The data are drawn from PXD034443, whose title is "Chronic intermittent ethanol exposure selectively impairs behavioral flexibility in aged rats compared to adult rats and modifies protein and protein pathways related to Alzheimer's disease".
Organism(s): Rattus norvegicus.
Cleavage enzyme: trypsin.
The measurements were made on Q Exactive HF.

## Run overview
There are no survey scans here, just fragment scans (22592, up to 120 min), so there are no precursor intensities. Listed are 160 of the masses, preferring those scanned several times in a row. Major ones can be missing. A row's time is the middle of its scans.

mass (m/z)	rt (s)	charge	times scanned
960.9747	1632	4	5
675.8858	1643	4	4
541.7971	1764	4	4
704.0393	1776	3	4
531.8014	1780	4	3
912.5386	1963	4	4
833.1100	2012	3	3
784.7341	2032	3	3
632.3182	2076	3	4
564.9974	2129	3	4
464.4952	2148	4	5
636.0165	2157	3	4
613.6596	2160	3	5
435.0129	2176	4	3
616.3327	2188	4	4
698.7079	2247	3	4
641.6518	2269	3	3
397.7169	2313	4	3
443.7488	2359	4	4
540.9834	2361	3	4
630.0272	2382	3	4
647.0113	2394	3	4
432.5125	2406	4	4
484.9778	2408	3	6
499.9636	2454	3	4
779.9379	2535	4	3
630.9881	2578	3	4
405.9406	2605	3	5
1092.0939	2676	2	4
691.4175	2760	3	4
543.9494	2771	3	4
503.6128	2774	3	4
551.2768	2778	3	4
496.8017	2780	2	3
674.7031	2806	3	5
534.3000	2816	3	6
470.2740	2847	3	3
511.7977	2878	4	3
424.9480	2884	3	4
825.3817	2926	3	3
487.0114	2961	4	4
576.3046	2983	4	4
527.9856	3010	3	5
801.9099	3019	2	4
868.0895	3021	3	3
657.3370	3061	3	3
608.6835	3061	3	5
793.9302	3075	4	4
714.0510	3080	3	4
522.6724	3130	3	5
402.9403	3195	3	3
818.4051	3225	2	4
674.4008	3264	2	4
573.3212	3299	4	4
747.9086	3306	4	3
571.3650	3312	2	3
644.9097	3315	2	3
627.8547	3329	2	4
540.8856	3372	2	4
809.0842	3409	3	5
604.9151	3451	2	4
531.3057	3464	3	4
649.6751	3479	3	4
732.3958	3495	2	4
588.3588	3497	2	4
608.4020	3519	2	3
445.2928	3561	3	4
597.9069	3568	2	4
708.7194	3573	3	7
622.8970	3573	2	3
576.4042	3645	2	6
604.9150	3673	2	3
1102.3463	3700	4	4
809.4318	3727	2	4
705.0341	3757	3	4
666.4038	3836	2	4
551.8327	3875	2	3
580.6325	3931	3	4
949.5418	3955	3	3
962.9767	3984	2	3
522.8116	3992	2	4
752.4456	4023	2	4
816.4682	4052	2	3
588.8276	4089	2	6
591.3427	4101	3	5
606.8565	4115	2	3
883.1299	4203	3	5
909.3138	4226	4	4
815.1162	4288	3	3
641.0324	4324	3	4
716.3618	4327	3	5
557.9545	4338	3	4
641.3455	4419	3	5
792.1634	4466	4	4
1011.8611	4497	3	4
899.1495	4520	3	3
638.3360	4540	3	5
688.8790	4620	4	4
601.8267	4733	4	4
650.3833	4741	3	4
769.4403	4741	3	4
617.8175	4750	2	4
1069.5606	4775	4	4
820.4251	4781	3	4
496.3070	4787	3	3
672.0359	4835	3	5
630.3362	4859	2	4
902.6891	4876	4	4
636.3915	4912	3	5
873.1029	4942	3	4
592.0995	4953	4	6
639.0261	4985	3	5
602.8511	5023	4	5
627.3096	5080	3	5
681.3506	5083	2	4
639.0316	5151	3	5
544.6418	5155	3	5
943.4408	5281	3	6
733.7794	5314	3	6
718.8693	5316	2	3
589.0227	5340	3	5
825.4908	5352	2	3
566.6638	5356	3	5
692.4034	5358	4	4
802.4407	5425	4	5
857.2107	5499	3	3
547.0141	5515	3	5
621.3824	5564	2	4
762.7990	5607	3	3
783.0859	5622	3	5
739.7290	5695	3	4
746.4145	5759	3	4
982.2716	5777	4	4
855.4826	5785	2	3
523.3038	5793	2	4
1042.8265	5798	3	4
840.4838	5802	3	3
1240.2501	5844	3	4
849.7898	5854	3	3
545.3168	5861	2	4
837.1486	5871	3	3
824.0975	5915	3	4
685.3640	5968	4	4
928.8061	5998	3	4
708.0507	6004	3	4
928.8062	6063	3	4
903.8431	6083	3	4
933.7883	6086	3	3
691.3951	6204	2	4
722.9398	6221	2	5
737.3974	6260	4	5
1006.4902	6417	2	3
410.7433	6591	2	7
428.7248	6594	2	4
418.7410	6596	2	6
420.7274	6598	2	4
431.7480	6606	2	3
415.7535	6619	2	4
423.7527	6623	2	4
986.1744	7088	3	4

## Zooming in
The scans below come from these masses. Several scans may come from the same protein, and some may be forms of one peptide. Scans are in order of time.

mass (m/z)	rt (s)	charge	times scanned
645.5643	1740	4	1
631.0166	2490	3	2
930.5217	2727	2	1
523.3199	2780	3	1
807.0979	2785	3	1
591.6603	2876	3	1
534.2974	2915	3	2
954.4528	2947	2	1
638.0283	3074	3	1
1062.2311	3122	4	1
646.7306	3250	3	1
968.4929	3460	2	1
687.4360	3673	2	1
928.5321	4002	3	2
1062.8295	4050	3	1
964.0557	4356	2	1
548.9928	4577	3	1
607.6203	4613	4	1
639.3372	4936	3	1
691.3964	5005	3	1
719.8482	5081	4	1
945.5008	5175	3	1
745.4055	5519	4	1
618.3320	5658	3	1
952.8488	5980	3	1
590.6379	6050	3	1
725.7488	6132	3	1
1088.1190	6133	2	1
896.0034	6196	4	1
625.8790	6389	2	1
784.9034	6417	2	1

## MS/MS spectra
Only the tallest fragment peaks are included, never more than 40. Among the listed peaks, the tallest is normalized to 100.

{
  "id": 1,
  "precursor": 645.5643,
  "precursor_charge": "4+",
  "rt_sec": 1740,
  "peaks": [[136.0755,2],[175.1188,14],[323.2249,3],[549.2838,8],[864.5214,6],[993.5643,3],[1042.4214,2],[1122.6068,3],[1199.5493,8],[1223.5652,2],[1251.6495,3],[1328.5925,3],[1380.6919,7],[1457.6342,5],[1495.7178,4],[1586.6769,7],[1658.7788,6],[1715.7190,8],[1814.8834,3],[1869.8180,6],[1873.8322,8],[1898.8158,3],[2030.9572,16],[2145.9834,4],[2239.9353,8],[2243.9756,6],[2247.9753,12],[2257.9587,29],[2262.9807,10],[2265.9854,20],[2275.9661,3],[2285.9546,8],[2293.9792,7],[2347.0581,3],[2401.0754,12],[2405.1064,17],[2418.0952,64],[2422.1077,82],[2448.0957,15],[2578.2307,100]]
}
Fragment ions: 175.1188 y1; 864.5214 y5; 993.5643 y6; 1122.6068 y7; 1251.6495 y8; 1380.6919 y9; 1495.7178 y10; 1658.7788 y11; 1814.8834 y12; 2030.9572 y14; 2145.9834 y15; 549.2838 b2; 1199.5493 b7; 1328.5925 b8; 1457.6342 b9; 1586.6769 b10; 1715.7190 b11; 2405.1064 b15; 136.0755 immonium Y
Best match: (tmtpro)-EDSERYDEEEEAAK(tmtpro)DR, probability 0.99

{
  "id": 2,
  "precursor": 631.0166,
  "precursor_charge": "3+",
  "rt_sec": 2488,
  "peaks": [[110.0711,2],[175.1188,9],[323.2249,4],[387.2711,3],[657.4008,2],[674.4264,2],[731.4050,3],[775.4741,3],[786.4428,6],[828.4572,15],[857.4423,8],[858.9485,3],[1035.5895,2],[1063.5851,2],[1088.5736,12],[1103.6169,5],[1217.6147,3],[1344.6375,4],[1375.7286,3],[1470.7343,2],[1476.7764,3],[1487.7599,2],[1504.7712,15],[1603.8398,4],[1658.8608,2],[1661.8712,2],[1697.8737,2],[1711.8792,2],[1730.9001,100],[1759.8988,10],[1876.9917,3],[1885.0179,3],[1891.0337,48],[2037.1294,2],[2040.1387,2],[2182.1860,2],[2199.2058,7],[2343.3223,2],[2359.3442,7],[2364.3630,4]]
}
Fragment ions: 175.1188 y1; 387.2711 y3; 731.4050 y7; 828.4572 y8; 1088.5736 y10; 1217.6147 y11; 1487.7599 y14; 674.4264 b4; 1063.5851 b7; 1375.7286 b11; 1504.7712 b12; 1603.8398 b13; 1470.7343 y14-NH3; 657.4008 b4-NH3; 786.4428 b5-NH3; 1035.5895 a7; 1476.7764 a12; 1891.0337 p
Best match: (tmtpro)-VGGREPYPGSAEVIR, probability 0.99

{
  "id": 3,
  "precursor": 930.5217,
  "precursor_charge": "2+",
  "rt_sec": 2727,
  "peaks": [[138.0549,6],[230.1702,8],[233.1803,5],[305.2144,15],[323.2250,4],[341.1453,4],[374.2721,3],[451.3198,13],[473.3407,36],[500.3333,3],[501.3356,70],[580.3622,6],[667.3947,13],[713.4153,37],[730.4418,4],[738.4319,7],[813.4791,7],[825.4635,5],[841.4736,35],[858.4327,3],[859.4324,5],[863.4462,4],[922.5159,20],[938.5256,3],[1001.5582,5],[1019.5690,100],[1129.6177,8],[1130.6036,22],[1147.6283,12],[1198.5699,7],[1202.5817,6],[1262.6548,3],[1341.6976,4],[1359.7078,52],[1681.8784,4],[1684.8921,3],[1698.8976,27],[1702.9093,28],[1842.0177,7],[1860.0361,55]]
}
Fragment ions: 451.3198 y1; 580.3622 y2; 667.3947 y3; 738.4319 y4; 825.4635 y5; 922.5159 y6; 1019.5690 y7; 1147.6283 y8; 1262.6548 y9; 1359.7078 y10; 501.3356 b2; 713.4153 b4; 841.4736 b5; 938.5256 b6; 1001.5582 y7-H2O; 1129.6177 y8-H2O; 1130.6036 y8-NH3; 1341.6976 y10-H2O; 374.2721 a1; 473.3407 a2; 813.4791 a5; 1860.0361 p; 341.1453 int. PDQ; 305.2144 tag ion
Best match: (tmtpro)-PVPDQPPSASEK(tmtpro), probability 0.99

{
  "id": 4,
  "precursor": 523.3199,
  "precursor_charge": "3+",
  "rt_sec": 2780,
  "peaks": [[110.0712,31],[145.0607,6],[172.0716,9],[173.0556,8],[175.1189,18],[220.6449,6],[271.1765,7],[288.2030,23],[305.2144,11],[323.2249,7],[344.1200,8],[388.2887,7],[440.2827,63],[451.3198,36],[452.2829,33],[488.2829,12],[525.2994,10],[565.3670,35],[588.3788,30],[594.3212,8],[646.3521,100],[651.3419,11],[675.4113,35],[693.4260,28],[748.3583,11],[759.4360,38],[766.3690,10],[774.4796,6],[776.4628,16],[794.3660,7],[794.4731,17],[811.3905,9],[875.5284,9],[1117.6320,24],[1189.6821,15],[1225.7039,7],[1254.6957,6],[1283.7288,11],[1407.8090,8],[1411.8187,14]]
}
Fragment ions: 451.3198 y1; 588.3788 y2; 675.4113 y3; 774.4796 y4; 875.5284 y5; 452.2829 b1; 565.3670 b2; 693.4260 b3; 794.4731 b4; 1117.6320 b7; 776.4628 b4-H2O; 110.0712 immonium H; 305.2144 tag ion
Best match: (tmtpro)-FIQTVSHK(tmtpro), probability 0.99

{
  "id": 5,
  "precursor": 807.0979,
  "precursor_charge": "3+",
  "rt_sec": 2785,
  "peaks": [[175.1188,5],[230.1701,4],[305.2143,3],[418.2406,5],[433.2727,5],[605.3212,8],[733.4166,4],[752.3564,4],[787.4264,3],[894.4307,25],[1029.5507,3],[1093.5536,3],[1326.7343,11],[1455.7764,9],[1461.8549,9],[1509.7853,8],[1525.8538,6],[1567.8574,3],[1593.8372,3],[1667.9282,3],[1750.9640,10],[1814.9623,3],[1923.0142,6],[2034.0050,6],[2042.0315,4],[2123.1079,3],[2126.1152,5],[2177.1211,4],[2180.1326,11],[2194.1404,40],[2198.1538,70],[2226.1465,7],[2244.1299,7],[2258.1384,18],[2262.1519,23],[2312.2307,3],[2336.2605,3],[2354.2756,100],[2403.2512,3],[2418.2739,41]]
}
Fragment ions: 175.1188 y1; 418.2406 y4; 894.4307 y8; 1326.7343 y9; 1455.7764 y10; 1667.9282 y12; 1814.9623 y13; 433.2727 b1; 605.3212 b3; 752.3564 b4; 1093.5536 b7; 1525.8538 b8; 1750.9640 y13-CH4SO; 1923.0142 y15-CH4SO; 787.4264 b5-CH4SO; 1029.5507 b7-CH4SO; 1461.8549 b8-CH4SO; 305.2143 tag ion
Best match: (tmtpro)-QGDM(ox)VLEK(tmtpro)PYSEATAR, probability 0.99

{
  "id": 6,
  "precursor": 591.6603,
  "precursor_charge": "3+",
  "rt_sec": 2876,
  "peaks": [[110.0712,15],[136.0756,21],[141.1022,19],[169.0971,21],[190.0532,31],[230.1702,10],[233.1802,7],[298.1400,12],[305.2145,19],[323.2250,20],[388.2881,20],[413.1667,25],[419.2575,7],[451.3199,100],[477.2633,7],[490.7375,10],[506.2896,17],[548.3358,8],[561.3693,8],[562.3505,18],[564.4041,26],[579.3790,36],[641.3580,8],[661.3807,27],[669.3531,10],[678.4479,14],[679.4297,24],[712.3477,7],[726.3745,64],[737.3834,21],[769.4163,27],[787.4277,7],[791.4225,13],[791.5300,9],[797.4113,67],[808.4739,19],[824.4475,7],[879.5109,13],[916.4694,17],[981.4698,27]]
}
Fragment ions: 451.3199 y1; 564.4041 y2; 679.4297 y3; 808.4739 y4; 879.5109 y5; 419.2575 b1; 506.2896 b2; 669.3531 b3; 726.3745 b4; 797.4113 b5; 641.3580 a3; 769.4163 a5; 141.1022 int. AP-CO; 169.0971 int. AP; 298.1400 int. PAE; 413.1667 int. PAED; 136.0756 immonium Y; 305.2145 tag ion
Best match: (tmtpro)-NSYGAPAEDIK(tmtpro), probability 0.99

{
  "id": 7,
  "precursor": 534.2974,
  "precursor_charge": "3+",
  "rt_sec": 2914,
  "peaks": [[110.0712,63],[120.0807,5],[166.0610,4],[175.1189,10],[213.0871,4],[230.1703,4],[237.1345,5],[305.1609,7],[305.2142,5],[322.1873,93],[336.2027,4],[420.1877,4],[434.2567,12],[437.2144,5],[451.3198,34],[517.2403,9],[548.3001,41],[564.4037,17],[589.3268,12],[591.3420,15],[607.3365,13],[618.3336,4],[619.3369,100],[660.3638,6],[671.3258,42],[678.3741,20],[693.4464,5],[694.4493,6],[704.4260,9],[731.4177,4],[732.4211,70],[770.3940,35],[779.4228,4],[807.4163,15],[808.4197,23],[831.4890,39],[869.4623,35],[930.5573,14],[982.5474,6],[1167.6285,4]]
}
Fragment ions: 175.1189 y1; 322.1873 y2; 437.2144 y3; 671.3258 y5; 770.3940 y6; 869.4623 y7; 982.5474 y8; 1167.6285 y10; 434.2567 b1; 548.3001 b2; 619.3369 b3; 732.4211 b4; 831.4890 b5; 930.5573 b6; 305.1609 y2-NH3; 420.1877 y3-NH3; 517.2403 y4-NH3; 591.3420 a3; 704.4260 a4; 213.0871 int. PD; 237.1345 int. VH; 336.2027 int. VVH; 110.0712 immonium H; 120.0807 immonium F; 305.2142 tag ion
Best match: (tmtpro)-ENAIVVHPDFR, probability 0.99

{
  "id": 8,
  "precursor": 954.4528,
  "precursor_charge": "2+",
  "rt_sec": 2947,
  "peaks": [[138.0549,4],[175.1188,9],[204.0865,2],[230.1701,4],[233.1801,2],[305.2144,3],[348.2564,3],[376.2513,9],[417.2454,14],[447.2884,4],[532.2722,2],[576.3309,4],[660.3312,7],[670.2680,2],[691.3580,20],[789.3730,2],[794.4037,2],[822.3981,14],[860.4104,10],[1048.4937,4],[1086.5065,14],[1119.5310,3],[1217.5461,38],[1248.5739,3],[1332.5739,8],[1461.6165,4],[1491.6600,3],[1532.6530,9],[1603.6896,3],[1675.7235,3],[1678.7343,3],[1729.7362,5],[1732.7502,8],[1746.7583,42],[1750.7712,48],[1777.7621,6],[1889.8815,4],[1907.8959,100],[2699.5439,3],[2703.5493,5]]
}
Fragment ions: 175.1188 y1; 417.2454 y3; 532.2722 y4; 660.3312 y5; 789.3730 y6; 860.4104 y7; 1086.5065 y9; 1217.5461 y10; 1332.5739 y11; 1461.6165 y12; 1532.6530 y13; 376.2513 b1; 447.2884 b2; 576.3309 b3; 691.3580 b4; 822.3981 b5; 1048.4937 b7; 1119.5310 b8; 1248.5739 b9; 1491.6600 b11; 348.2564 a1; 794.4037 a5; 1907.8959 p; 670.2680 int. PEAEQD; 305.2144 tag ion
Best match: (tmtpro)-AAEDMPEAEQDLER, probability 0.99

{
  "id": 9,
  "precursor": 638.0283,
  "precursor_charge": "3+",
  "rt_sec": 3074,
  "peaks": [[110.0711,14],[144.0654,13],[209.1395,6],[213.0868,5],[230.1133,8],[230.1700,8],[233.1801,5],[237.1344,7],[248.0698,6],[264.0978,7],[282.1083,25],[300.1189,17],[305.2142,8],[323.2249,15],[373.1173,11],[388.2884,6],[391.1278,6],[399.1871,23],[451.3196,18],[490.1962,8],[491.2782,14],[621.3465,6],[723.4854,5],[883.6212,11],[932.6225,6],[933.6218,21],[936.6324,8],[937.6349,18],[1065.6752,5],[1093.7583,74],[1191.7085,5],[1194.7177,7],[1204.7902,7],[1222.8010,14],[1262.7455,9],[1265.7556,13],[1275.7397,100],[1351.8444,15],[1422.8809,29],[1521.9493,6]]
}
Fragment ions: 451.3196 y1; 883.6212 y2; 1093.7583 y4; 1222.8010 y5; 1351.8444 y6; 1422.8809 y7; 1521.9493 y8; 144.0654 b1; 391.1278 b3; 490.1962 b4; 1204.7902 y5-H2O; 213.0868 b2-H2O; 373.1173 b3-H2O; 305.2142 tag ion
Best match: (ac)-TSC(cam)VAEEPIK(tmtpro)K(tmtpro), probability 0.99

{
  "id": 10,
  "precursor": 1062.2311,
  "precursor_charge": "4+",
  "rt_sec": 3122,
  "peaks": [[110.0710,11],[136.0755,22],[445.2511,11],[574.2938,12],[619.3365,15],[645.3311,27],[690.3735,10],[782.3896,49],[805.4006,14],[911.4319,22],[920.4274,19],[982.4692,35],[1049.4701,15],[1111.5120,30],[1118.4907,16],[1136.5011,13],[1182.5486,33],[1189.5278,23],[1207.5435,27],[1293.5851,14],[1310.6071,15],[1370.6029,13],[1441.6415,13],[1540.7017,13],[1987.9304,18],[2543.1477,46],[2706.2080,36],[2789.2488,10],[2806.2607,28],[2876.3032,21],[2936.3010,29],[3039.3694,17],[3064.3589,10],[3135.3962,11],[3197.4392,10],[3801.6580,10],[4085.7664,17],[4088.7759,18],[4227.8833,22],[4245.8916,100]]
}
Fragment ions: 445.2511 y4; 574.2938 y5; 645.3311 y6; 782.3896 y7; 911.4319 y8; 982.4692 y9; 1111.5120 y10; 1182.5486 y11; 1310.6071 y12; 2876.3032 y25; 3039.3694 y26; 3197.4392 y28; 619.3365 b3; 690.3735 b4; 805.4006 b5; 920.4274 b6; 1049.4701 b7; 1136.5011 b8; 1207.5435 b9; 1370.6029 b10; 1441.6415 b11; 1540.7017 b12; 1987.9304 b15; 2543.1477 b20; 2706.2080 b21; 2936.3010 b23; 3064.3589 b24; 3135.3962 b25; 3801.6580 b31; 1293.5851 y12-NH3; 1118.4907 b8-H2O; 1189.5278 b9-H2O; 2789.2488 b22-H2O; 4245.8916 p; 110.0710 immonium H; 136.0755 immonium Y
Best match: (tmtpro)-AQDADDESAYAVQYRPEAEEYTEQAEAEHAEAAQR, probability 0.99

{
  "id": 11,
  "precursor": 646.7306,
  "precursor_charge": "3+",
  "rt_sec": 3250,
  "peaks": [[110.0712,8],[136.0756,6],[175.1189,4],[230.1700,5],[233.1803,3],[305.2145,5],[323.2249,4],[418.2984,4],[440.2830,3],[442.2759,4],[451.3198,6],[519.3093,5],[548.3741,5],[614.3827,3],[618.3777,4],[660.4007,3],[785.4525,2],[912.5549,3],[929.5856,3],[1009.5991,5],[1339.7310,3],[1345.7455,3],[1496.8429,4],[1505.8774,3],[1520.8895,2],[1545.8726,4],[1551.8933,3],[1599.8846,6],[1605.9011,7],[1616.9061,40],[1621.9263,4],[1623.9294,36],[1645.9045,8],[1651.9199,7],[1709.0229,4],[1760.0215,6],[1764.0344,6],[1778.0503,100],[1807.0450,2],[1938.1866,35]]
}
Fragment ions: 451.3198 y1; 614.3827 y2; 912.5549 y5; 1009.5991 y6; 1520.8895 y10; 418.2984 b1; 660.4007 b3; 929.5856 b5; 1938.1866 p; 136.0756 immonium Y; 305.2145 tag ion
Best match: (tmtpro)-LNQIRPGLQYK(tmtpro), probability 0.90

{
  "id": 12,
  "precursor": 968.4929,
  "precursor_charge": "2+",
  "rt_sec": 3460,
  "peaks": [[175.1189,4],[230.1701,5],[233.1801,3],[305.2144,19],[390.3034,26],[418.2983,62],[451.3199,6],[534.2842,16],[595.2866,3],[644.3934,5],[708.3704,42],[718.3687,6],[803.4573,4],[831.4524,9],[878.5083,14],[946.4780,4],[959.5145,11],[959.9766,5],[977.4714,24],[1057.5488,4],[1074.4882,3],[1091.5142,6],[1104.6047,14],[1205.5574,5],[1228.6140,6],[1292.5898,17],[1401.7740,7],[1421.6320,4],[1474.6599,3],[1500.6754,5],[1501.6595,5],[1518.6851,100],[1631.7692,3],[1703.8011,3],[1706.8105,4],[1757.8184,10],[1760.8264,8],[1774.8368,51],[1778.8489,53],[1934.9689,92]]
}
Fragment ions: 175.1189 y1; 595.2866 y5; 708.3704 y6; 977.4714 y9; 1091.5142 y10; 1205.5574 y11; 1292.5898 y12; 1421.6320 y13; 1518.6851 y14; 418.2983 b1; 644.3934 b3; 959.5145 b6; 1228.6140 b9; 1074.4882 y10-NH3; 1500.6754 y14-H2O; 1501.6595 y14-NH3; 390.3034 a1; 959.9766 p-NH3^2+; 305.2144 tag ion
Best match: (tmtpro)-LPESNNPGDLTMTSR, probability 0.99

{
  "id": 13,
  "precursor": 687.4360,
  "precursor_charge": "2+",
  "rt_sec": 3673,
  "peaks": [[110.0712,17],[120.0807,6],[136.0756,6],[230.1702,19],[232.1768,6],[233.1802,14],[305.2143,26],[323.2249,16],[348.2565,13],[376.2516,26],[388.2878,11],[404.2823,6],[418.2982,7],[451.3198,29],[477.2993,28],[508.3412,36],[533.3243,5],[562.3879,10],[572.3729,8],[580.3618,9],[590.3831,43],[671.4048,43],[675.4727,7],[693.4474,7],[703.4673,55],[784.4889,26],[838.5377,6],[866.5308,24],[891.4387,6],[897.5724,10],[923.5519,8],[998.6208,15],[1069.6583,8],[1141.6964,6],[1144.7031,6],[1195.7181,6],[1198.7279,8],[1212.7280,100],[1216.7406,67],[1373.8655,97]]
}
Fragment ions: 451.3198 y1; 508.3412 y2; 671.4048 y3; 784.4889 y4; 897.5724 y5; 998.6208 y6; 376.2516 b1; 477.2993 b2; 590.3831 b3; 703.4673 b4; 866.5308 b5; 923.5519 b6; 572.3729 b3-H2O; 348.2565 a1; 562.3879 a3; 675.4727 a4; 838.5377 a5; 1373.8655 p; 136.0756 immonium Y; 305.2143 tag ion
Best match: (tmtpro)-ATLLYGK(tmtpro), probability 0.99

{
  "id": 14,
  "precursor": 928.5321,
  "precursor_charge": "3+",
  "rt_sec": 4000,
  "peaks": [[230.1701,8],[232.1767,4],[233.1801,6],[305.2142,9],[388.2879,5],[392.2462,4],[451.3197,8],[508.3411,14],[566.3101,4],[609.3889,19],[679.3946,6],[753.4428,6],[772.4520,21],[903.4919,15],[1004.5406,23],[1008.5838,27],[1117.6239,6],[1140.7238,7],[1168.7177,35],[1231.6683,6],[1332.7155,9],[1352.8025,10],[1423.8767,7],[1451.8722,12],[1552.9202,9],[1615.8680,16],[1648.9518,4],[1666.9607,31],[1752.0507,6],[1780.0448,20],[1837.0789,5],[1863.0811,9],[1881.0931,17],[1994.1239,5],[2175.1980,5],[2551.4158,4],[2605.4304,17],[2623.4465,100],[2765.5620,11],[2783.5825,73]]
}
Fragment ions: 451.3197 y1; 508.3411 y2; 609.3889 y3; 772.4520 y4; 903.4919 y5; 1004.5406 y6; 1117.6239 y7; 1231.6683 y8; 1332.7155 y9; 1615.8680 y12; 392.2462 b1; 566.3101 b3; 679.3946 b4; 1168.7177 b6; 1352.8025 b8; 1451.8722 b9; 1552.9202 b10; 1666.9607 b11; 1780.0448 b12; 1881.0931 b13; 2175.1980 b15; 1648.9518 b11-H2O; 1863.0811 b13-H2O; 1994.1239 b14-H2O; 1140.7238 a6; 1423.8767 a9; 1752.0507 a12; 2783.5825 p; 305.2142 tag ion
Best match: (tmtpro)-SSSLGK(tmtpro)PSVTNITMYTGK(tmtpro), probability 0.99

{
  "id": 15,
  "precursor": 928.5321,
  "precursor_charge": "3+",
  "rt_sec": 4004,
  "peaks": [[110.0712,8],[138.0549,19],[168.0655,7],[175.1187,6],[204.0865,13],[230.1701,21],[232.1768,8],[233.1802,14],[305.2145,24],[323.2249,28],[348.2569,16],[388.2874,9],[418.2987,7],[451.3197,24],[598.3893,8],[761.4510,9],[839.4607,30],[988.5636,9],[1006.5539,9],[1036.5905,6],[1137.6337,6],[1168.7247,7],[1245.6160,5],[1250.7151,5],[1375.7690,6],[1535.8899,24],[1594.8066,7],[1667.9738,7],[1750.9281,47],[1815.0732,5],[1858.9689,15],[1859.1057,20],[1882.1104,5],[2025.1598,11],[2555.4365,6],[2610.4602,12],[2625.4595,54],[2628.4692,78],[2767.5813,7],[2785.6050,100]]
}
Fragment ions: 451.3197 y1; 1168.7247 b6; 1006.5539 b14^2+; 1535.8899 b10-NH3; 305.2145 tag ion
Best match: (tmtpro)-SSSLGK(tmtpro)PSVTNITMYTGK(tmtpro), probability 0.60 or none of these, probability 0.40

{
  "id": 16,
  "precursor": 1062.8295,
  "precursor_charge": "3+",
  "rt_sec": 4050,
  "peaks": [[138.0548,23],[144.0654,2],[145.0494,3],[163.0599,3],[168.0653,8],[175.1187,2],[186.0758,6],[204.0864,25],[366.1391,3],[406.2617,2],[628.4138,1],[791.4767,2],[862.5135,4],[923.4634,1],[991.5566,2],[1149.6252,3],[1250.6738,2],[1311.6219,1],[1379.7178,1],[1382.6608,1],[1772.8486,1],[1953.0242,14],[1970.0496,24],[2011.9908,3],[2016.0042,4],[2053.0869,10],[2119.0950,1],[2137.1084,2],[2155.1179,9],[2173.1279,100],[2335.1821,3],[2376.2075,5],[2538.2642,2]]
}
Fragment ions: 175.1187 y1; 628.4138 y5; 791.4767 y6; 862.5135 y7; 991.5566 y8; 1149.6252 y10; 1250.6738 y11; 1379.7178 y12; 406.2617 b1; 138.0548 HexNAc fragment; 144.0654 HexNAc fragment; 168.0653 HexNAc-2H2O; 186.0758 HexNAc-H2O; 204.0864 HexNAc; 366.1391 HexHexNAc; 1970.0496 Y0; 2173.1279 Y1; 2376.2075 Y2; 2538.2642 Y3
Best match: (tmtpro)-TAN(HexNAc2Hex5)ETSAEAYNLLLR, probability 0.90

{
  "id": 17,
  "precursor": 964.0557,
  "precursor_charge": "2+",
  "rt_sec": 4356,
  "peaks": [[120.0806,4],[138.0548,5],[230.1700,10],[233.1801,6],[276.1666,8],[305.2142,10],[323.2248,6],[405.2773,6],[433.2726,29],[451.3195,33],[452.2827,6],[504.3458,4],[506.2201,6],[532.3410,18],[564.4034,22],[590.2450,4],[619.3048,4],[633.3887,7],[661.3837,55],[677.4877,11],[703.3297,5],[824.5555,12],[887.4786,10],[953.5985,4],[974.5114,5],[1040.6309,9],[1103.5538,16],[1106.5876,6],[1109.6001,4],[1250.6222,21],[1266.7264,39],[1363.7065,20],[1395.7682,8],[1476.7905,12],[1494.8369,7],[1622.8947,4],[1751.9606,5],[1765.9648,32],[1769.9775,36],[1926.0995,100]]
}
Fragment ions: 451.3195 y1; 564.4034 y2; 677.4877 y3; 824.5555 y4; 953.5985 y5; 1040.6309 y6; 1266.7264 y8; 1395.7682 y9; 1494.8369 y10; 433.2726 b1; 532.3410 b2; 661.3837 b3; 887.4786 b5; 974.5114 b6; 1103.5538 b7; 1250.6222 b8; 1363.7065 b9; 1476.7905 b10; 405.2773 a1; 504.3458 a2; 633.3887 a3; 590.2450 int. PESEF; 703.3297 int. PESEFI; 120.0806 immonium F; 305.2142 tag ion
Best match: (tmtpro)-QVEPESEFIIK(tmtpro), probability 0.99

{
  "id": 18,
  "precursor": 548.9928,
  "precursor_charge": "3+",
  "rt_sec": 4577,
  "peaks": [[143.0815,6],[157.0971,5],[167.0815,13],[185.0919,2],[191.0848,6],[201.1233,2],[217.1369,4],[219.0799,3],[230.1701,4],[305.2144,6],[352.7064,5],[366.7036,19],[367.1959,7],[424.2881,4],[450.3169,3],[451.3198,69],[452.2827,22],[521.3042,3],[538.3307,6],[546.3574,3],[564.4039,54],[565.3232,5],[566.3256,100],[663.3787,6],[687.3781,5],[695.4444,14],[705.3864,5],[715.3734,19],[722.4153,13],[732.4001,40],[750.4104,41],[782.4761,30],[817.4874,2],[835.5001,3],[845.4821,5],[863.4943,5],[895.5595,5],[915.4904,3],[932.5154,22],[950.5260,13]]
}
Fragment ions: 451.3198 y1; 564.4039 y2; 695.4444 y3; 782.4761 y4; 895.5595 y5; 452.2827 b1; 566.3256 b2; 663.3787 b3; 750.4104 b4; 863.4943 b5; 950.5260 b6; 732.4001 b4-H2O; 845.4821 b5-H2O; 932.5154 b6-H2O; 424.2881 a1; 538.3307 a2; 722.4153 a4; 835.5001 a5; 157.0971 int. PS-CO; 167.0815 int. PS-H2O; 185.0919 int. PS; 191.0848 int. SM-CO; 201.1233 int. SI; 219.0799 int. SM; 305.2144 tag ion
Best match: (tmtpro)-FNPSISMIK(tmtpro), probability 0.99

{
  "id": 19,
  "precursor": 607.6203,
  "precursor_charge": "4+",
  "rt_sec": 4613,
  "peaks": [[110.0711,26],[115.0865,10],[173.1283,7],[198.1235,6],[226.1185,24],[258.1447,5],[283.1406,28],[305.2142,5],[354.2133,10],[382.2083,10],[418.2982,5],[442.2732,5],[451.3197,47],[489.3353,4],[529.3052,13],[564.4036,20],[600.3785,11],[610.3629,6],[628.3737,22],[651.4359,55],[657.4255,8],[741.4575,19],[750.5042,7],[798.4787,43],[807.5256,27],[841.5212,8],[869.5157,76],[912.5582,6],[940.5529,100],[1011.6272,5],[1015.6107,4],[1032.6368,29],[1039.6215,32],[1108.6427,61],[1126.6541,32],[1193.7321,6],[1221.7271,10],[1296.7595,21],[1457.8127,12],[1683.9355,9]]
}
Fragment ions: 451.3197 y1; 564.4036 y2; 651.4359 y3; 750.5042 y4; 807.5256 y5; 1032.6368 y7; 442.2732 b1; 529.3052 b2; 628.3737 b3; 741.4575 b4; 798.4787 b5; 869.5157 b6; 940.5529 b7; 1039.6215 b8; 1126.6541 b9; 1296.7595 b11; 1015.6107 y7-NH3; 610.3629 b3-H2O; 1108.6427 b9-H2O; 1221.7271 b10-H2O; 600.3785 a3; 841.5212 a6; 912.5582 a7; 1011.6272 a8; 198.1235 int. PQ-CO; 226.1185 int. PQ; 258.1447 int. AVS; 283.1406 int. PQG; 382.2083 int. GVPQ; 110.0711 immonium H; 305.2142 tag ion
Best match: (tmtpro)-HSVLGAAVSIGVPQGVSLK(tmtpro), probability 0.99

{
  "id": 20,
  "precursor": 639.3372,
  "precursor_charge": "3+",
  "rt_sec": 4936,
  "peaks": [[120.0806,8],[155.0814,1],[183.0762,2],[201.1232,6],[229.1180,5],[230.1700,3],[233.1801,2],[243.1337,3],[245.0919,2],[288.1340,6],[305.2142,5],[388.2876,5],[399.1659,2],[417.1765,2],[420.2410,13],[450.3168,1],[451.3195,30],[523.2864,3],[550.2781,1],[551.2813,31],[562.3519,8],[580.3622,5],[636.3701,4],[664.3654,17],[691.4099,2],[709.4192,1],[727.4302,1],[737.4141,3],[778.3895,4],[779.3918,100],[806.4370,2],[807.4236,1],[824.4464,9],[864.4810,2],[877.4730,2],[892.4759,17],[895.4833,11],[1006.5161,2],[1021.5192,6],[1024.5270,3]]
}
Fragment ions: none
Best match: no confident match

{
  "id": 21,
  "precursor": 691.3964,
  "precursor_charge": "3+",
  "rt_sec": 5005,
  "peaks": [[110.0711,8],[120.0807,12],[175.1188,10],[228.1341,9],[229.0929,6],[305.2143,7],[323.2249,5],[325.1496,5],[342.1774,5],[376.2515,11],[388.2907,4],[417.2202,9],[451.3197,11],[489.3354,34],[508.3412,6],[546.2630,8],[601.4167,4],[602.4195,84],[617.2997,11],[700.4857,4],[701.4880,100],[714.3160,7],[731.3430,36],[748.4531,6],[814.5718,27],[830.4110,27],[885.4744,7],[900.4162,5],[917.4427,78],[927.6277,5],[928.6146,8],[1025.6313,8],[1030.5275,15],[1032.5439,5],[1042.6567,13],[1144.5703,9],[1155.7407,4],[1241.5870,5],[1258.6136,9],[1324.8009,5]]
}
Fragment ions: 175.1188 y1; 417.2202 y3; 546.2630 y4; 617.2997 y5; 731.3430 y6; 830.4110 y7; 917.4427 y8; 1030.5275 y9; 1144.5703 y10; 1258.6136 y11; 376.2515 b1; 489.3354 b2; 602.4195 b3; 701.4880 b4; 814.5718 b5; 928.6146 b6; 1042.6567 b7; 1155.7407 b8; 714.3160 y6-NH3; 900.4162 y8-NH3; 1241.5870 y11-NH3; 1025.6313 b7-NH3; 228.1341 int. LN; 229.0929 int. NN; 342.1774 int. LNN; 305.2143 tag ion
Best match: (tmtpro)-ALIVLNNLSVNAENQR, probability 0.99

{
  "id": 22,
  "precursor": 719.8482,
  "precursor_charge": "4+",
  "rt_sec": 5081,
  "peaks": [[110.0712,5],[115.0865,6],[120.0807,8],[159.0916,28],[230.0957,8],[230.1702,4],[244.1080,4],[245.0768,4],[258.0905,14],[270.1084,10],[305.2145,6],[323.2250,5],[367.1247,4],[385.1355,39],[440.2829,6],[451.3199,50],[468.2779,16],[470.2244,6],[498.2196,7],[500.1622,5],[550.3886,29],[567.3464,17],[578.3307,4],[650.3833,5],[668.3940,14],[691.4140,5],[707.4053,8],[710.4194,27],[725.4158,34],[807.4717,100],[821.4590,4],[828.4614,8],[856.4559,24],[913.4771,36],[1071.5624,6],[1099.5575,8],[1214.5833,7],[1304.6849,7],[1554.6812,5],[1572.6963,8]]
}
Fragment ions: 451.3199 y1; 550.3886 y2; 710.4194 y3; 807.4717 y4; 1304.6849 y9; 468.2779 b1; 567.3464 b2; 668.3940 b3; 725.4158 b4; 856.4559 b5; 913.4771 b6; 1099.5575 b7; 1214.5833 b8; 1572.6963 b11; 650.3833 b3-H2O; 707.4053 b4-H2O; 1554.6812 b11-H2O; 440.2829 a1; 828.4614 a5; 1071.5624 a7; 230.0957 int. PC(cam)-CO; 244.1080 int. GW; 245.0768 int. DE; 258.0905 int. PC(cam); 270.1084 int. DPG; 385.1355 int. DPGD; 498.2196 int. PGDDL; 159.0916 immonium W; 305.2145 tag ion
Best match: (tmtpro)-YVTGMGWDENDPGDDLPC(cam)VK(tmtpro), probability 0.99

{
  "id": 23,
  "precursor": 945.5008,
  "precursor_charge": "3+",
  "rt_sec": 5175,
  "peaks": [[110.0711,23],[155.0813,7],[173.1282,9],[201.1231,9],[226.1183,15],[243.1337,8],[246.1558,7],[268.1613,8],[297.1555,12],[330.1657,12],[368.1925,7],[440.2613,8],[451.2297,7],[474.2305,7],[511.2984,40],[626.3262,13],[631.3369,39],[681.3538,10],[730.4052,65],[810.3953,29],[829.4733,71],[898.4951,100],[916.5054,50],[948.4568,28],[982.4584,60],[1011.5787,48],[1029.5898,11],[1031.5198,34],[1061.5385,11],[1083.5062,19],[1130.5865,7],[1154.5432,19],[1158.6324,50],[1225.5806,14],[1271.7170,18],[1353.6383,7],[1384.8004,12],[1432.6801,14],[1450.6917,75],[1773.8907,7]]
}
Fragment ions: 440.2613 y4; 511.2984 y5; 626.3262 y6; 982.4584 y10; 1083.5062 y11; 1154.5432 y12; 1225.5806 y13; 1353.6383 y15; 1450.6917 y16; 631.3369 b4; 730.4052 b5; 829.4733 b6; 916.5054 b7; 1029.5898 b8; 1158.6324 b9; 1271.7170 b10; 1384.8004 b11; 1432.6801 y16-H2O; 898.4951 b7-H2O; 1011.5787 b8-H2O; 155.0813 int. PG; 173.1282 int. SI-CO; 201.1231 int. SI; 226.1183 int. PGA; 243.1337 int. IE; 297.1555 int. PGAA; 330.1657 int. SIE; 368.1925 int. PGAAA
Best match: (tmtpro)-GPGDVVSIEILPGAAATPSGDDAPAPR, probability 0.99

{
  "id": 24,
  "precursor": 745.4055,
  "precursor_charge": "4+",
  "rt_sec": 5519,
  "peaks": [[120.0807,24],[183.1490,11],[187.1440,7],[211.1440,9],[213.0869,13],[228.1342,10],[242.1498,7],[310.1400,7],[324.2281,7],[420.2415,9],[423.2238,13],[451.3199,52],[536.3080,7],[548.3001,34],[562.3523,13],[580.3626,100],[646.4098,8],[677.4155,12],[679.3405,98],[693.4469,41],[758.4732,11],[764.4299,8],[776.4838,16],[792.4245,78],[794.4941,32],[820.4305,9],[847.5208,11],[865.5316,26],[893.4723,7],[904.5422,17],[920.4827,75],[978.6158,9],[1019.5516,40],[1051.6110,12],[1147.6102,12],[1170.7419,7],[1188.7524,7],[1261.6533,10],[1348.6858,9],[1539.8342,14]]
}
Fragment ions: 451.3199 y1; 580.3626 y2; 693.4469 y3; 794.4941 y4; 865.5316 y5; 978.6158 y6; 1188.7524 y8; 420.2415 b1; 548.3001 b2; 679.3405 b3; 792.4245 b4; 920.4827 b5; 1019.5516 b6; 1147.6102 b7; 1261.6533 b8; 1348.6858 b9; 562.3523 y2-H2O; 776.4838 y4-H2O; 847.5208 y5-H2O; 1170.7419 y8-H2O; 764.4299 a4; 183.1490 int. PL-CO; 211.1440 int. PL; 213.0869 int. PD; 228.1342 int. QV; 242.1498 int. LQ; 310.1400 int. PDP; 324.2281 int. PLL; 423.2238 int. PDPL; 536.3080 int. PDPLL
Best match: (tmtpro)-DQMLQVQNSTEPDPLLATLEK(tmtpro), probability 0.99

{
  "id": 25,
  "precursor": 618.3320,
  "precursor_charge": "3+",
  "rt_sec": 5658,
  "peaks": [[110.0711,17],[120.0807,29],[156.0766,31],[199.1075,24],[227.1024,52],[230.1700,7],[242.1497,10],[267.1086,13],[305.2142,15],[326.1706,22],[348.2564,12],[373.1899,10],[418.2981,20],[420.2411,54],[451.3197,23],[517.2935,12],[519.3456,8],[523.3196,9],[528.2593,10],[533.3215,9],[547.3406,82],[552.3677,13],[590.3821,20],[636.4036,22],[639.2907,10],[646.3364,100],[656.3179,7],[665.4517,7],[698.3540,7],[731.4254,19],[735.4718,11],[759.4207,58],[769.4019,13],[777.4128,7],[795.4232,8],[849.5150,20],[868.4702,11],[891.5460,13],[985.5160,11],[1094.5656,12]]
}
Fragment ions: 156.0766 y1; 528.2593 y4; 656.3179 y5; 769.4019 y6; 868.4702 y7; 1094.5656 y9; 420.2411 b1; 517.2935 b2; 646.3364 b3; 759.4207 b4; 985.5160 b6; 267.1086 y2-NH3; 639.2907 y5-NH3; 731.4254 a4; 199.1075 int. PE-CO; 227.1024 int. PE; 242.1497 int. IQ; 326.1706 int. PEV; 373.1899 int. IQM; 698.3540 int. PEVIQM; 110.0711 immonium H; 305.2142 tag ion
Best match: (tmtpro)-DPELPEVIQMLQH, probability 0.99

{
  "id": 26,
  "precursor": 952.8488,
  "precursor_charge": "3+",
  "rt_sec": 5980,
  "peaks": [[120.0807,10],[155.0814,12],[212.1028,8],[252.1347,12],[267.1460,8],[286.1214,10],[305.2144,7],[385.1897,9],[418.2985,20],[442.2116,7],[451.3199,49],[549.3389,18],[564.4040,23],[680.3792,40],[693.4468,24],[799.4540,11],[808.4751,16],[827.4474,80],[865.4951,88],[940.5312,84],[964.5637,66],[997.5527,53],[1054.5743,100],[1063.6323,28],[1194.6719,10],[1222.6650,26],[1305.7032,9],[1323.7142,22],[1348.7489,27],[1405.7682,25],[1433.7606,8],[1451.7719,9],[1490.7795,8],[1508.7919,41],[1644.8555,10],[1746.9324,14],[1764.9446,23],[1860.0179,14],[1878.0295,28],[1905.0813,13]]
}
Fragment ions: 451.3199 y1; 564.4040 y2; 693.4468 y3; 808.4751 y4; 865.4951 y5; 964.5637 y6; 1063.6323 y7; 1194.6719 y8; 1348.7489 y10; 1405.7682 y11; 418.2985 b1; 549.3389 b2; 680.3792 b3; 827.4474 b4; 940.5312 b5; 997.5527 b6; 1054.5743 b7; 1222.6650 b9; 1323.7142 b10; 1451.7719 b11; 1508.7919 b12; 1305.7032 b10-H2O; 1433.7606 b11-H2O; 1490.7795 b12-H2O; 1644.8555 b14-H2O; 799.4540 a4; 155.0814 int. GP; 212.1028 int. GGP; 286.1214 int. PGM; 385.1897 int. PGMV; 120.0807 immonium F; 305.2144 tag ion
Best match: (tmtpro)-IMMFIGGPATQGPGMVVGDELK(tmtpro), probability 0.99

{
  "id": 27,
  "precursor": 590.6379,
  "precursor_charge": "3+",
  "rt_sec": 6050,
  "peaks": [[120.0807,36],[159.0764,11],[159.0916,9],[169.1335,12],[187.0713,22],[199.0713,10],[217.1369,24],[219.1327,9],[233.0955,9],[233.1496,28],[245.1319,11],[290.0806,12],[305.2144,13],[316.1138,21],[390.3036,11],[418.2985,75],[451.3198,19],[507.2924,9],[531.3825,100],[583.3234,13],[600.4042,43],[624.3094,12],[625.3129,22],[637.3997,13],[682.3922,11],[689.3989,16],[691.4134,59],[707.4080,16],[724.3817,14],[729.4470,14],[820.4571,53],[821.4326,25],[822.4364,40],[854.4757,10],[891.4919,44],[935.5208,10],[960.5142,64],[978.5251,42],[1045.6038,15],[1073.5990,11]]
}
Fragment ions: 233.1496 y2; 418.2985 b1; 531.3825 b2; 691.4134 b3; 820.4571 b4; 891.4919 b5; 978.5251 b6; 960.5142 b6-H2O; 1073.5990 b7-H2O; 390.3036 a1; 159.0764 int. AS; 187.0713 int. GE; 233.0955 int. MT; 290.0806 int. C(cam)E; 316.1138 int. GEE; 305.2144 tag ion
Best match: (tmtpro)-LLC(cam)EASLGEEMTL, probability 0.99

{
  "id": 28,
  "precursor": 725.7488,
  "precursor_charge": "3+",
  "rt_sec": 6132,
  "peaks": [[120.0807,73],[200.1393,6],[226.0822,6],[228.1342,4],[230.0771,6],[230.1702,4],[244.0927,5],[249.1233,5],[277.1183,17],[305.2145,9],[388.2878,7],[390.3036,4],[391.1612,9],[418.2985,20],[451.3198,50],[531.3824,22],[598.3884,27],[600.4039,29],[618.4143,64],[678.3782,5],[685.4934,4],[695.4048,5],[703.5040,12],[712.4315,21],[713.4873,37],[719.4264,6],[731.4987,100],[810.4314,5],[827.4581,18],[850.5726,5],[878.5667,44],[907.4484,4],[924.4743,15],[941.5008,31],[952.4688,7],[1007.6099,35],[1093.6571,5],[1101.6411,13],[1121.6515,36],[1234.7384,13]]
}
Fragment ions: 451.3198 y1; 598.3884 y2; 712.4315 y3; 827.4581 y4; 941.5008 y5; 418.2985 b1; 531.3824 b2; 618.4143 b3; 731.4987 b4; 878.5667 b5; 1007.6099 b6; 1121.6515 b7; 1234.7384 b8; 695.4048 y3-NH3; 810.4314 y4-NH3; 924.4743 y5-NH3; 600.4039 b3-H2O; 713.4873 b4-H2O; 390.3036 a1; 703.5040 a4; 850.5726 a5; 1093.6571 a7; 200.1393 int. NI-CO; 226.0822 int. EN-H2O; 228.1342 int. NI; 230.0771 int. ND; 244.0927 int. EN; 249.1233 int. FE-CO; 277.1183 int. FE; 391.1612 int. FEN; 120.0807 immonium F; 305.2145 tag ion
Best match: (tmtpro)-LLSIFENINDNFK(tmtpro), probability 0.99

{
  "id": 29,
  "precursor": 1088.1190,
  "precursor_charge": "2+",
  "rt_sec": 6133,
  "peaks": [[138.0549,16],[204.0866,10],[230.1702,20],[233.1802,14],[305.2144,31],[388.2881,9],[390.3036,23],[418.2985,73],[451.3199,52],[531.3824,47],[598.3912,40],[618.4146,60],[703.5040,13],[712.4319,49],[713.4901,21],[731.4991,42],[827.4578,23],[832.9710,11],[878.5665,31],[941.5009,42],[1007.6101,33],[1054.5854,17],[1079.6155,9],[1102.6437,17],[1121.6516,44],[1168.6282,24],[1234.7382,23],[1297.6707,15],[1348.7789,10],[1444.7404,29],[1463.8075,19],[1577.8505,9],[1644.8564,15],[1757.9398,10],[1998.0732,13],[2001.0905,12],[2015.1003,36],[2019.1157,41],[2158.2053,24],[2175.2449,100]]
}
Same neutral mass as scan 28, at another charge and at about the same time. The peaks in common include scan 28's b6, b7, b8, y1, y2, y3, y4 and y5.
Fragment ions: 451.3199 y1; 598.3912 y2; 712.4319 y3; 827.4578 y4; 941.5009 y5; 1054.5854 y6; 1168.6282 y7; 1297.6707 y8; 1444.7404 y9; 1644.8564 y11; 1757.9398 y12; 418.2985 b1; 531.3824 b2; 618.4146 b3; 731.4991 b4; 878.5665 b5; 1007.6101 b6; 1121.6516 b7; 1234.7382 b8; 1348.7789 b9; 1463.8075 b10; 1577.8505 b11; 713.4901 b4-H2O; 390.3036 a1; 703.5040 a4; 1079.6155 p-NH3^2+; 305.2144 tag ion
Best match: (tmtpro)-LLSIFENINDNFK(tmtpro), probability 0.99

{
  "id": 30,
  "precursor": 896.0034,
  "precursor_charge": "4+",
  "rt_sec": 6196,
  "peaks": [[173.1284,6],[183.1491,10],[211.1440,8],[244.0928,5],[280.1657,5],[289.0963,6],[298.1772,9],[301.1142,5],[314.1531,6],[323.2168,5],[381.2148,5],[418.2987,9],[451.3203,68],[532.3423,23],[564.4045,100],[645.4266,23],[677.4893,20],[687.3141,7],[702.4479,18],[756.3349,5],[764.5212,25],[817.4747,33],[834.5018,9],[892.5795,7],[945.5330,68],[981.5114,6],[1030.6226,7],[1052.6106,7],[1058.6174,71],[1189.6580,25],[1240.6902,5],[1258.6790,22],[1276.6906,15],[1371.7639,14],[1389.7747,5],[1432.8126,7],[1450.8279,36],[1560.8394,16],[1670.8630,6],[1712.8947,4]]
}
Fragment ions: 451.3203 y1; 564.4045 y2; 677.4893 y3; 764.5212 y4; 892.5795 y5; 1052.6106 y6; 1240.6902 y8; 1450.8279 y10; 418.2987 b1; 532.3423 b2; 645.4266 b3; 702.4479 b4; 817.4747 b5; 945.5330 b6; 1058.6174 b7; 1189.6580 b8; 1276.6906 b9; 1389.7747 b10; 1560.8394 b12; 1432.8126 y10-H2O; 1258.6790 b9-H2O; 1371.7639 b10-H2O; 1030.6226 a7; 183.1491 int. LP-CO; 211.1440 int. LP; 244.0928 int. DQ; 280.1657 int. PLS-H2O; 289.0963 int. C(cam)Q; 298.1772 int. PLS; 301.1142 int. GDQ; 687.3141 int. PLSTC(cam)Q
Best match: (tmtpro)-LNIGDQIMSINGTSLVGLPLSTC(cam)QSIIK(tmtpro), probability 0.99

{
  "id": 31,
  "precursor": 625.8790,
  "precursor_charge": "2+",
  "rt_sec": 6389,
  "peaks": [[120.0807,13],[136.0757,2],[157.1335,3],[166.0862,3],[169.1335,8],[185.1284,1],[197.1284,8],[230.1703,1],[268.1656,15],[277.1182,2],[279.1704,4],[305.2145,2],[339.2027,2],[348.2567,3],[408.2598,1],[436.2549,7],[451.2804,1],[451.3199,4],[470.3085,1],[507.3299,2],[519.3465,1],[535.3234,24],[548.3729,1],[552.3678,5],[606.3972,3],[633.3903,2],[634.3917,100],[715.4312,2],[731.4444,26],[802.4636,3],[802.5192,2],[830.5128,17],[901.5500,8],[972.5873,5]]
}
Fragment ions: 166.0862 y1; 279.1704 y2; 436.2549 b1; 535.3234 b2; 634.3917 b3; 731.4444 b4; 830.5128 b5; 901.5500 b6; 972.5873 b7; 408.2598 a1; 507.3299 a2; 606.3972 a3; 802.5192 a5; 157.1335 int. AL-CO; 169.1335 int. VP-CO; 185.1284 int. AL; 197.1284 int. VP; 268.1656 int. PVA; 339.2027 int. PVAA; 120.0807 immonium F; 305.2145 tag ion
Best match: (tmtpro)-MVVPVAALF, probability 0.99

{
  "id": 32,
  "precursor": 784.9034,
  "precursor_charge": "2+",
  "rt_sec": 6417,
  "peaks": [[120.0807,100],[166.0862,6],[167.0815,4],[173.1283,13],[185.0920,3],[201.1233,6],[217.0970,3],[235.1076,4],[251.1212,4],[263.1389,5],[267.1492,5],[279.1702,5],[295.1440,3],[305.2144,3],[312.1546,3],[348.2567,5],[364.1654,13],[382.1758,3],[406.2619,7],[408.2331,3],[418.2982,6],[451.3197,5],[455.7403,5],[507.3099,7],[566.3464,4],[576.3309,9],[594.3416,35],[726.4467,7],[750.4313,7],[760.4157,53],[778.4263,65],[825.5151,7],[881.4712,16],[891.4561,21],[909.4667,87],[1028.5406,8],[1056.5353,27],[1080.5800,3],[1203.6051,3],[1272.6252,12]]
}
Fragment ions: 166.0862 y1; 279.1702 y2; 406.2619 b1; 507.3099 b2; 594.3416 b3; 778.4263 b5; 909.4667 b6; 1056.5353 b7; 1203.6051 b8; 576.3309 b3-H2O; 760.4157 b5-H2O; 891.4561 b6-H2O; 1272.6252 b9-H2O; 566.3464 a3; 750.4313 a5; 881.4712 a6; 1028.5406 a7; 167.0815 int. SP-H2O; 173.1283 int. SL-CO; 185.0920 int. SP; 201.1233 int. SL; 217.0970 int. FS-H2O; 235.1076 int. FS; 267.1492 int. FF-CO; 295.1440 int. FF; 364.1654 int. FFS-H2O; 382.1758 int. FFS; 120.0807 immonium F; 305.2144 tag ion
Best match: (tmtpro)-TTSPSMFFSLF, probability 0.99

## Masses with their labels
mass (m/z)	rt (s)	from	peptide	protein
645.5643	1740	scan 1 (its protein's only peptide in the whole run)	(tmtpro)-EDSERYDEEEEAAK(tmtpro)DR	Gys1 (rests on one peptide)
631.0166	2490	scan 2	(tmtpro)-VGGREPYPGSAEVIR	Nrxn1
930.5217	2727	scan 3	(tmtpro)-PVPDQPPSASEK(tmtpro)	Ctnnd2
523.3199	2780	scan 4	(tmtpro)-FIQTVSHK(tmtpro)	Vwa8
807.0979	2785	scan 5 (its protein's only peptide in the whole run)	(tmtpro)-QGDM(ox)VLEK(tmtpro)PYSEATAR	Afg3l2 (rests on one peptide)
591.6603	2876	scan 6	(tmtpro)-NSYGAPAEDIK(tmtpro)	Ctnnd2
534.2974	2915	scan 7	(tmtpro)-ENAIVVHPDFR	Vwa8
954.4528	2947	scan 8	(tmtpro)-AAEDMPEAEQDLER	Apba1
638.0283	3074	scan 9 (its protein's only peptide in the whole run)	(ac)-TSC(cam)VAEEPIK(tmtpro)K(tmtpro)	Aspa (rests on one peptide)
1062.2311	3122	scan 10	(tmtpro)-AQDADDESAYAVQYRPEAEEYTEQAEAEHAEAAQR	Apba1
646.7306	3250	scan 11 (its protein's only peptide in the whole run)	(tmtpro)-LNQIRPGLQYK(tmtpro)	Strbp (rests on one peptide)
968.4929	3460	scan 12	(tmtpro)-LPESNNPGDLTMTSR	Tmem132b
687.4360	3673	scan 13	(tmtpro)-ATLLYGK(tmtpro)	Sgsm1
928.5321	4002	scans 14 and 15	(tmtpro)-SSSLGK(tmtpro)PSVTNITMYTGK(tmtpro)	Vwa8
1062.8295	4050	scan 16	(tmtpro)-TAN(HexNAc2Hex5)ETSAEAYNLLLR	Lamc1
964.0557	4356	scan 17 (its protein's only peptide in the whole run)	(tmtpro)-QVEPESEFIIK(tmtpro)	Cdh9 (rests on one peptide)
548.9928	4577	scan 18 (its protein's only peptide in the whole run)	(tmtpro)-FNPSISMIK(tmtpro)	Cul2 (rests on one peptide)
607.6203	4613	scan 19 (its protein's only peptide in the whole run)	(tmtpro)-HSVLGAAVSIGVPQGVSLK(tmtpro)	Dnajc11 (rests on one peptide)
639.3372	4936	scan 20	unassigned	-
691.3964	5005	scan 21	(tmtpro)-ALIVLNNLSVNAENQR	Armcx3
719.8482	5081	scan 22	(tmtpro)-YVTGMGWDENDPGDDLPC(cam)VK(tmtpro)	Tmem132b
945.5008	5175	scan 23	(tmtpro)-GPGDVVSIEILPGAAATPSGDDAPAPR	Fmnl1
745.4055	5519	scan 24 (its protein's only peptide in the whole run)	(tmtpro)-DQMLQVQNSTEPDPLLATLEK(tmtpro)	Ppp6r3 (rests on one peptide)
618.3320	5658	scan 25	(tmtpro)-DPELPEVIQMLQH	Ctnnd2
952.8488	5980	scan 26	(tmtpro)-IMMFIGGPATQGPGMVVGDELK(tmtpro)	Sec23a
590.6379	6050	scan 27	(tmtpro)-LLC(cam)EASLGEEMTL	Fmnl1
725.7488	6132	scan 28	(tmtpro)-LLSIFENINDNFK(tmtpro)	Armcx3
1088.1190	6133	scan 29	(tmtpro)-LLSIFENINDNFK(tmtpro)	Armcx3
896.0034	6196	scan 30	(tmtpro)-LNIGDQIMSINGTSLVGLPLSTC(cam)QSIIK(tmtpro)	Apba1
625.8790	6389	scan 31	(tmtpro)-MVVPVAALF	Sec23a
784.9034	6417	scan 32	(tmtpro)-TTSPSMFFSLF	Fmnl1

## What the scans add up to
- Scans 3, 6 and 25: 3 peptides of Catenin delta 2 (Ctnnd2, F1M787). These scans cover residues 16-27, 546-558 and 1148-1158 of its 1247 residues.
- Scans 4, 7 and 14: 3 peptides of von Willebrand factor A domain-containing protein 8 (Vwa8, A0A0G2K3W1). These scans cover residues 420-427, 887-897 and 1387-1404 of its 1905 residues. Scan 15 may belong here too.
- Scans 8, 10 and 30: 3 peptides of Amyloid-beta A4 precursor protein-binding family A member 1 (Apba1, O35430). These scans cover residues 110-144, 290-303 and 702-729 of its 839 residues.
- Scans 12 and 22: 2 peptides of Transmembrane protein 132B (Tmem132b, A0A0G2K3D9). These scans cover residues 144-163 and 878-892 of its 1078 residues.
- Scans 21, 28 and 29: 2 peptides of Armadillo repeat-containing X-linked protein 3 (Armcx3, Q5XID7). These scans cover residues 183-198 and 305-317 of its 379 residues.
- Scans 23, 27 and 32: 3 peptides of Formin-like 1 (Fmnl1, A0A8I5ZYX6). These scans cover residues 499-525, 982-992 and 1085-1097 of its 1097 residues.
- Scans 26 and 31: 2 peptides of Protein transport protein SEC23 (Sec23a, F7F6X6). These scans cover residues 34-42 and 286-307 of its 765 residues.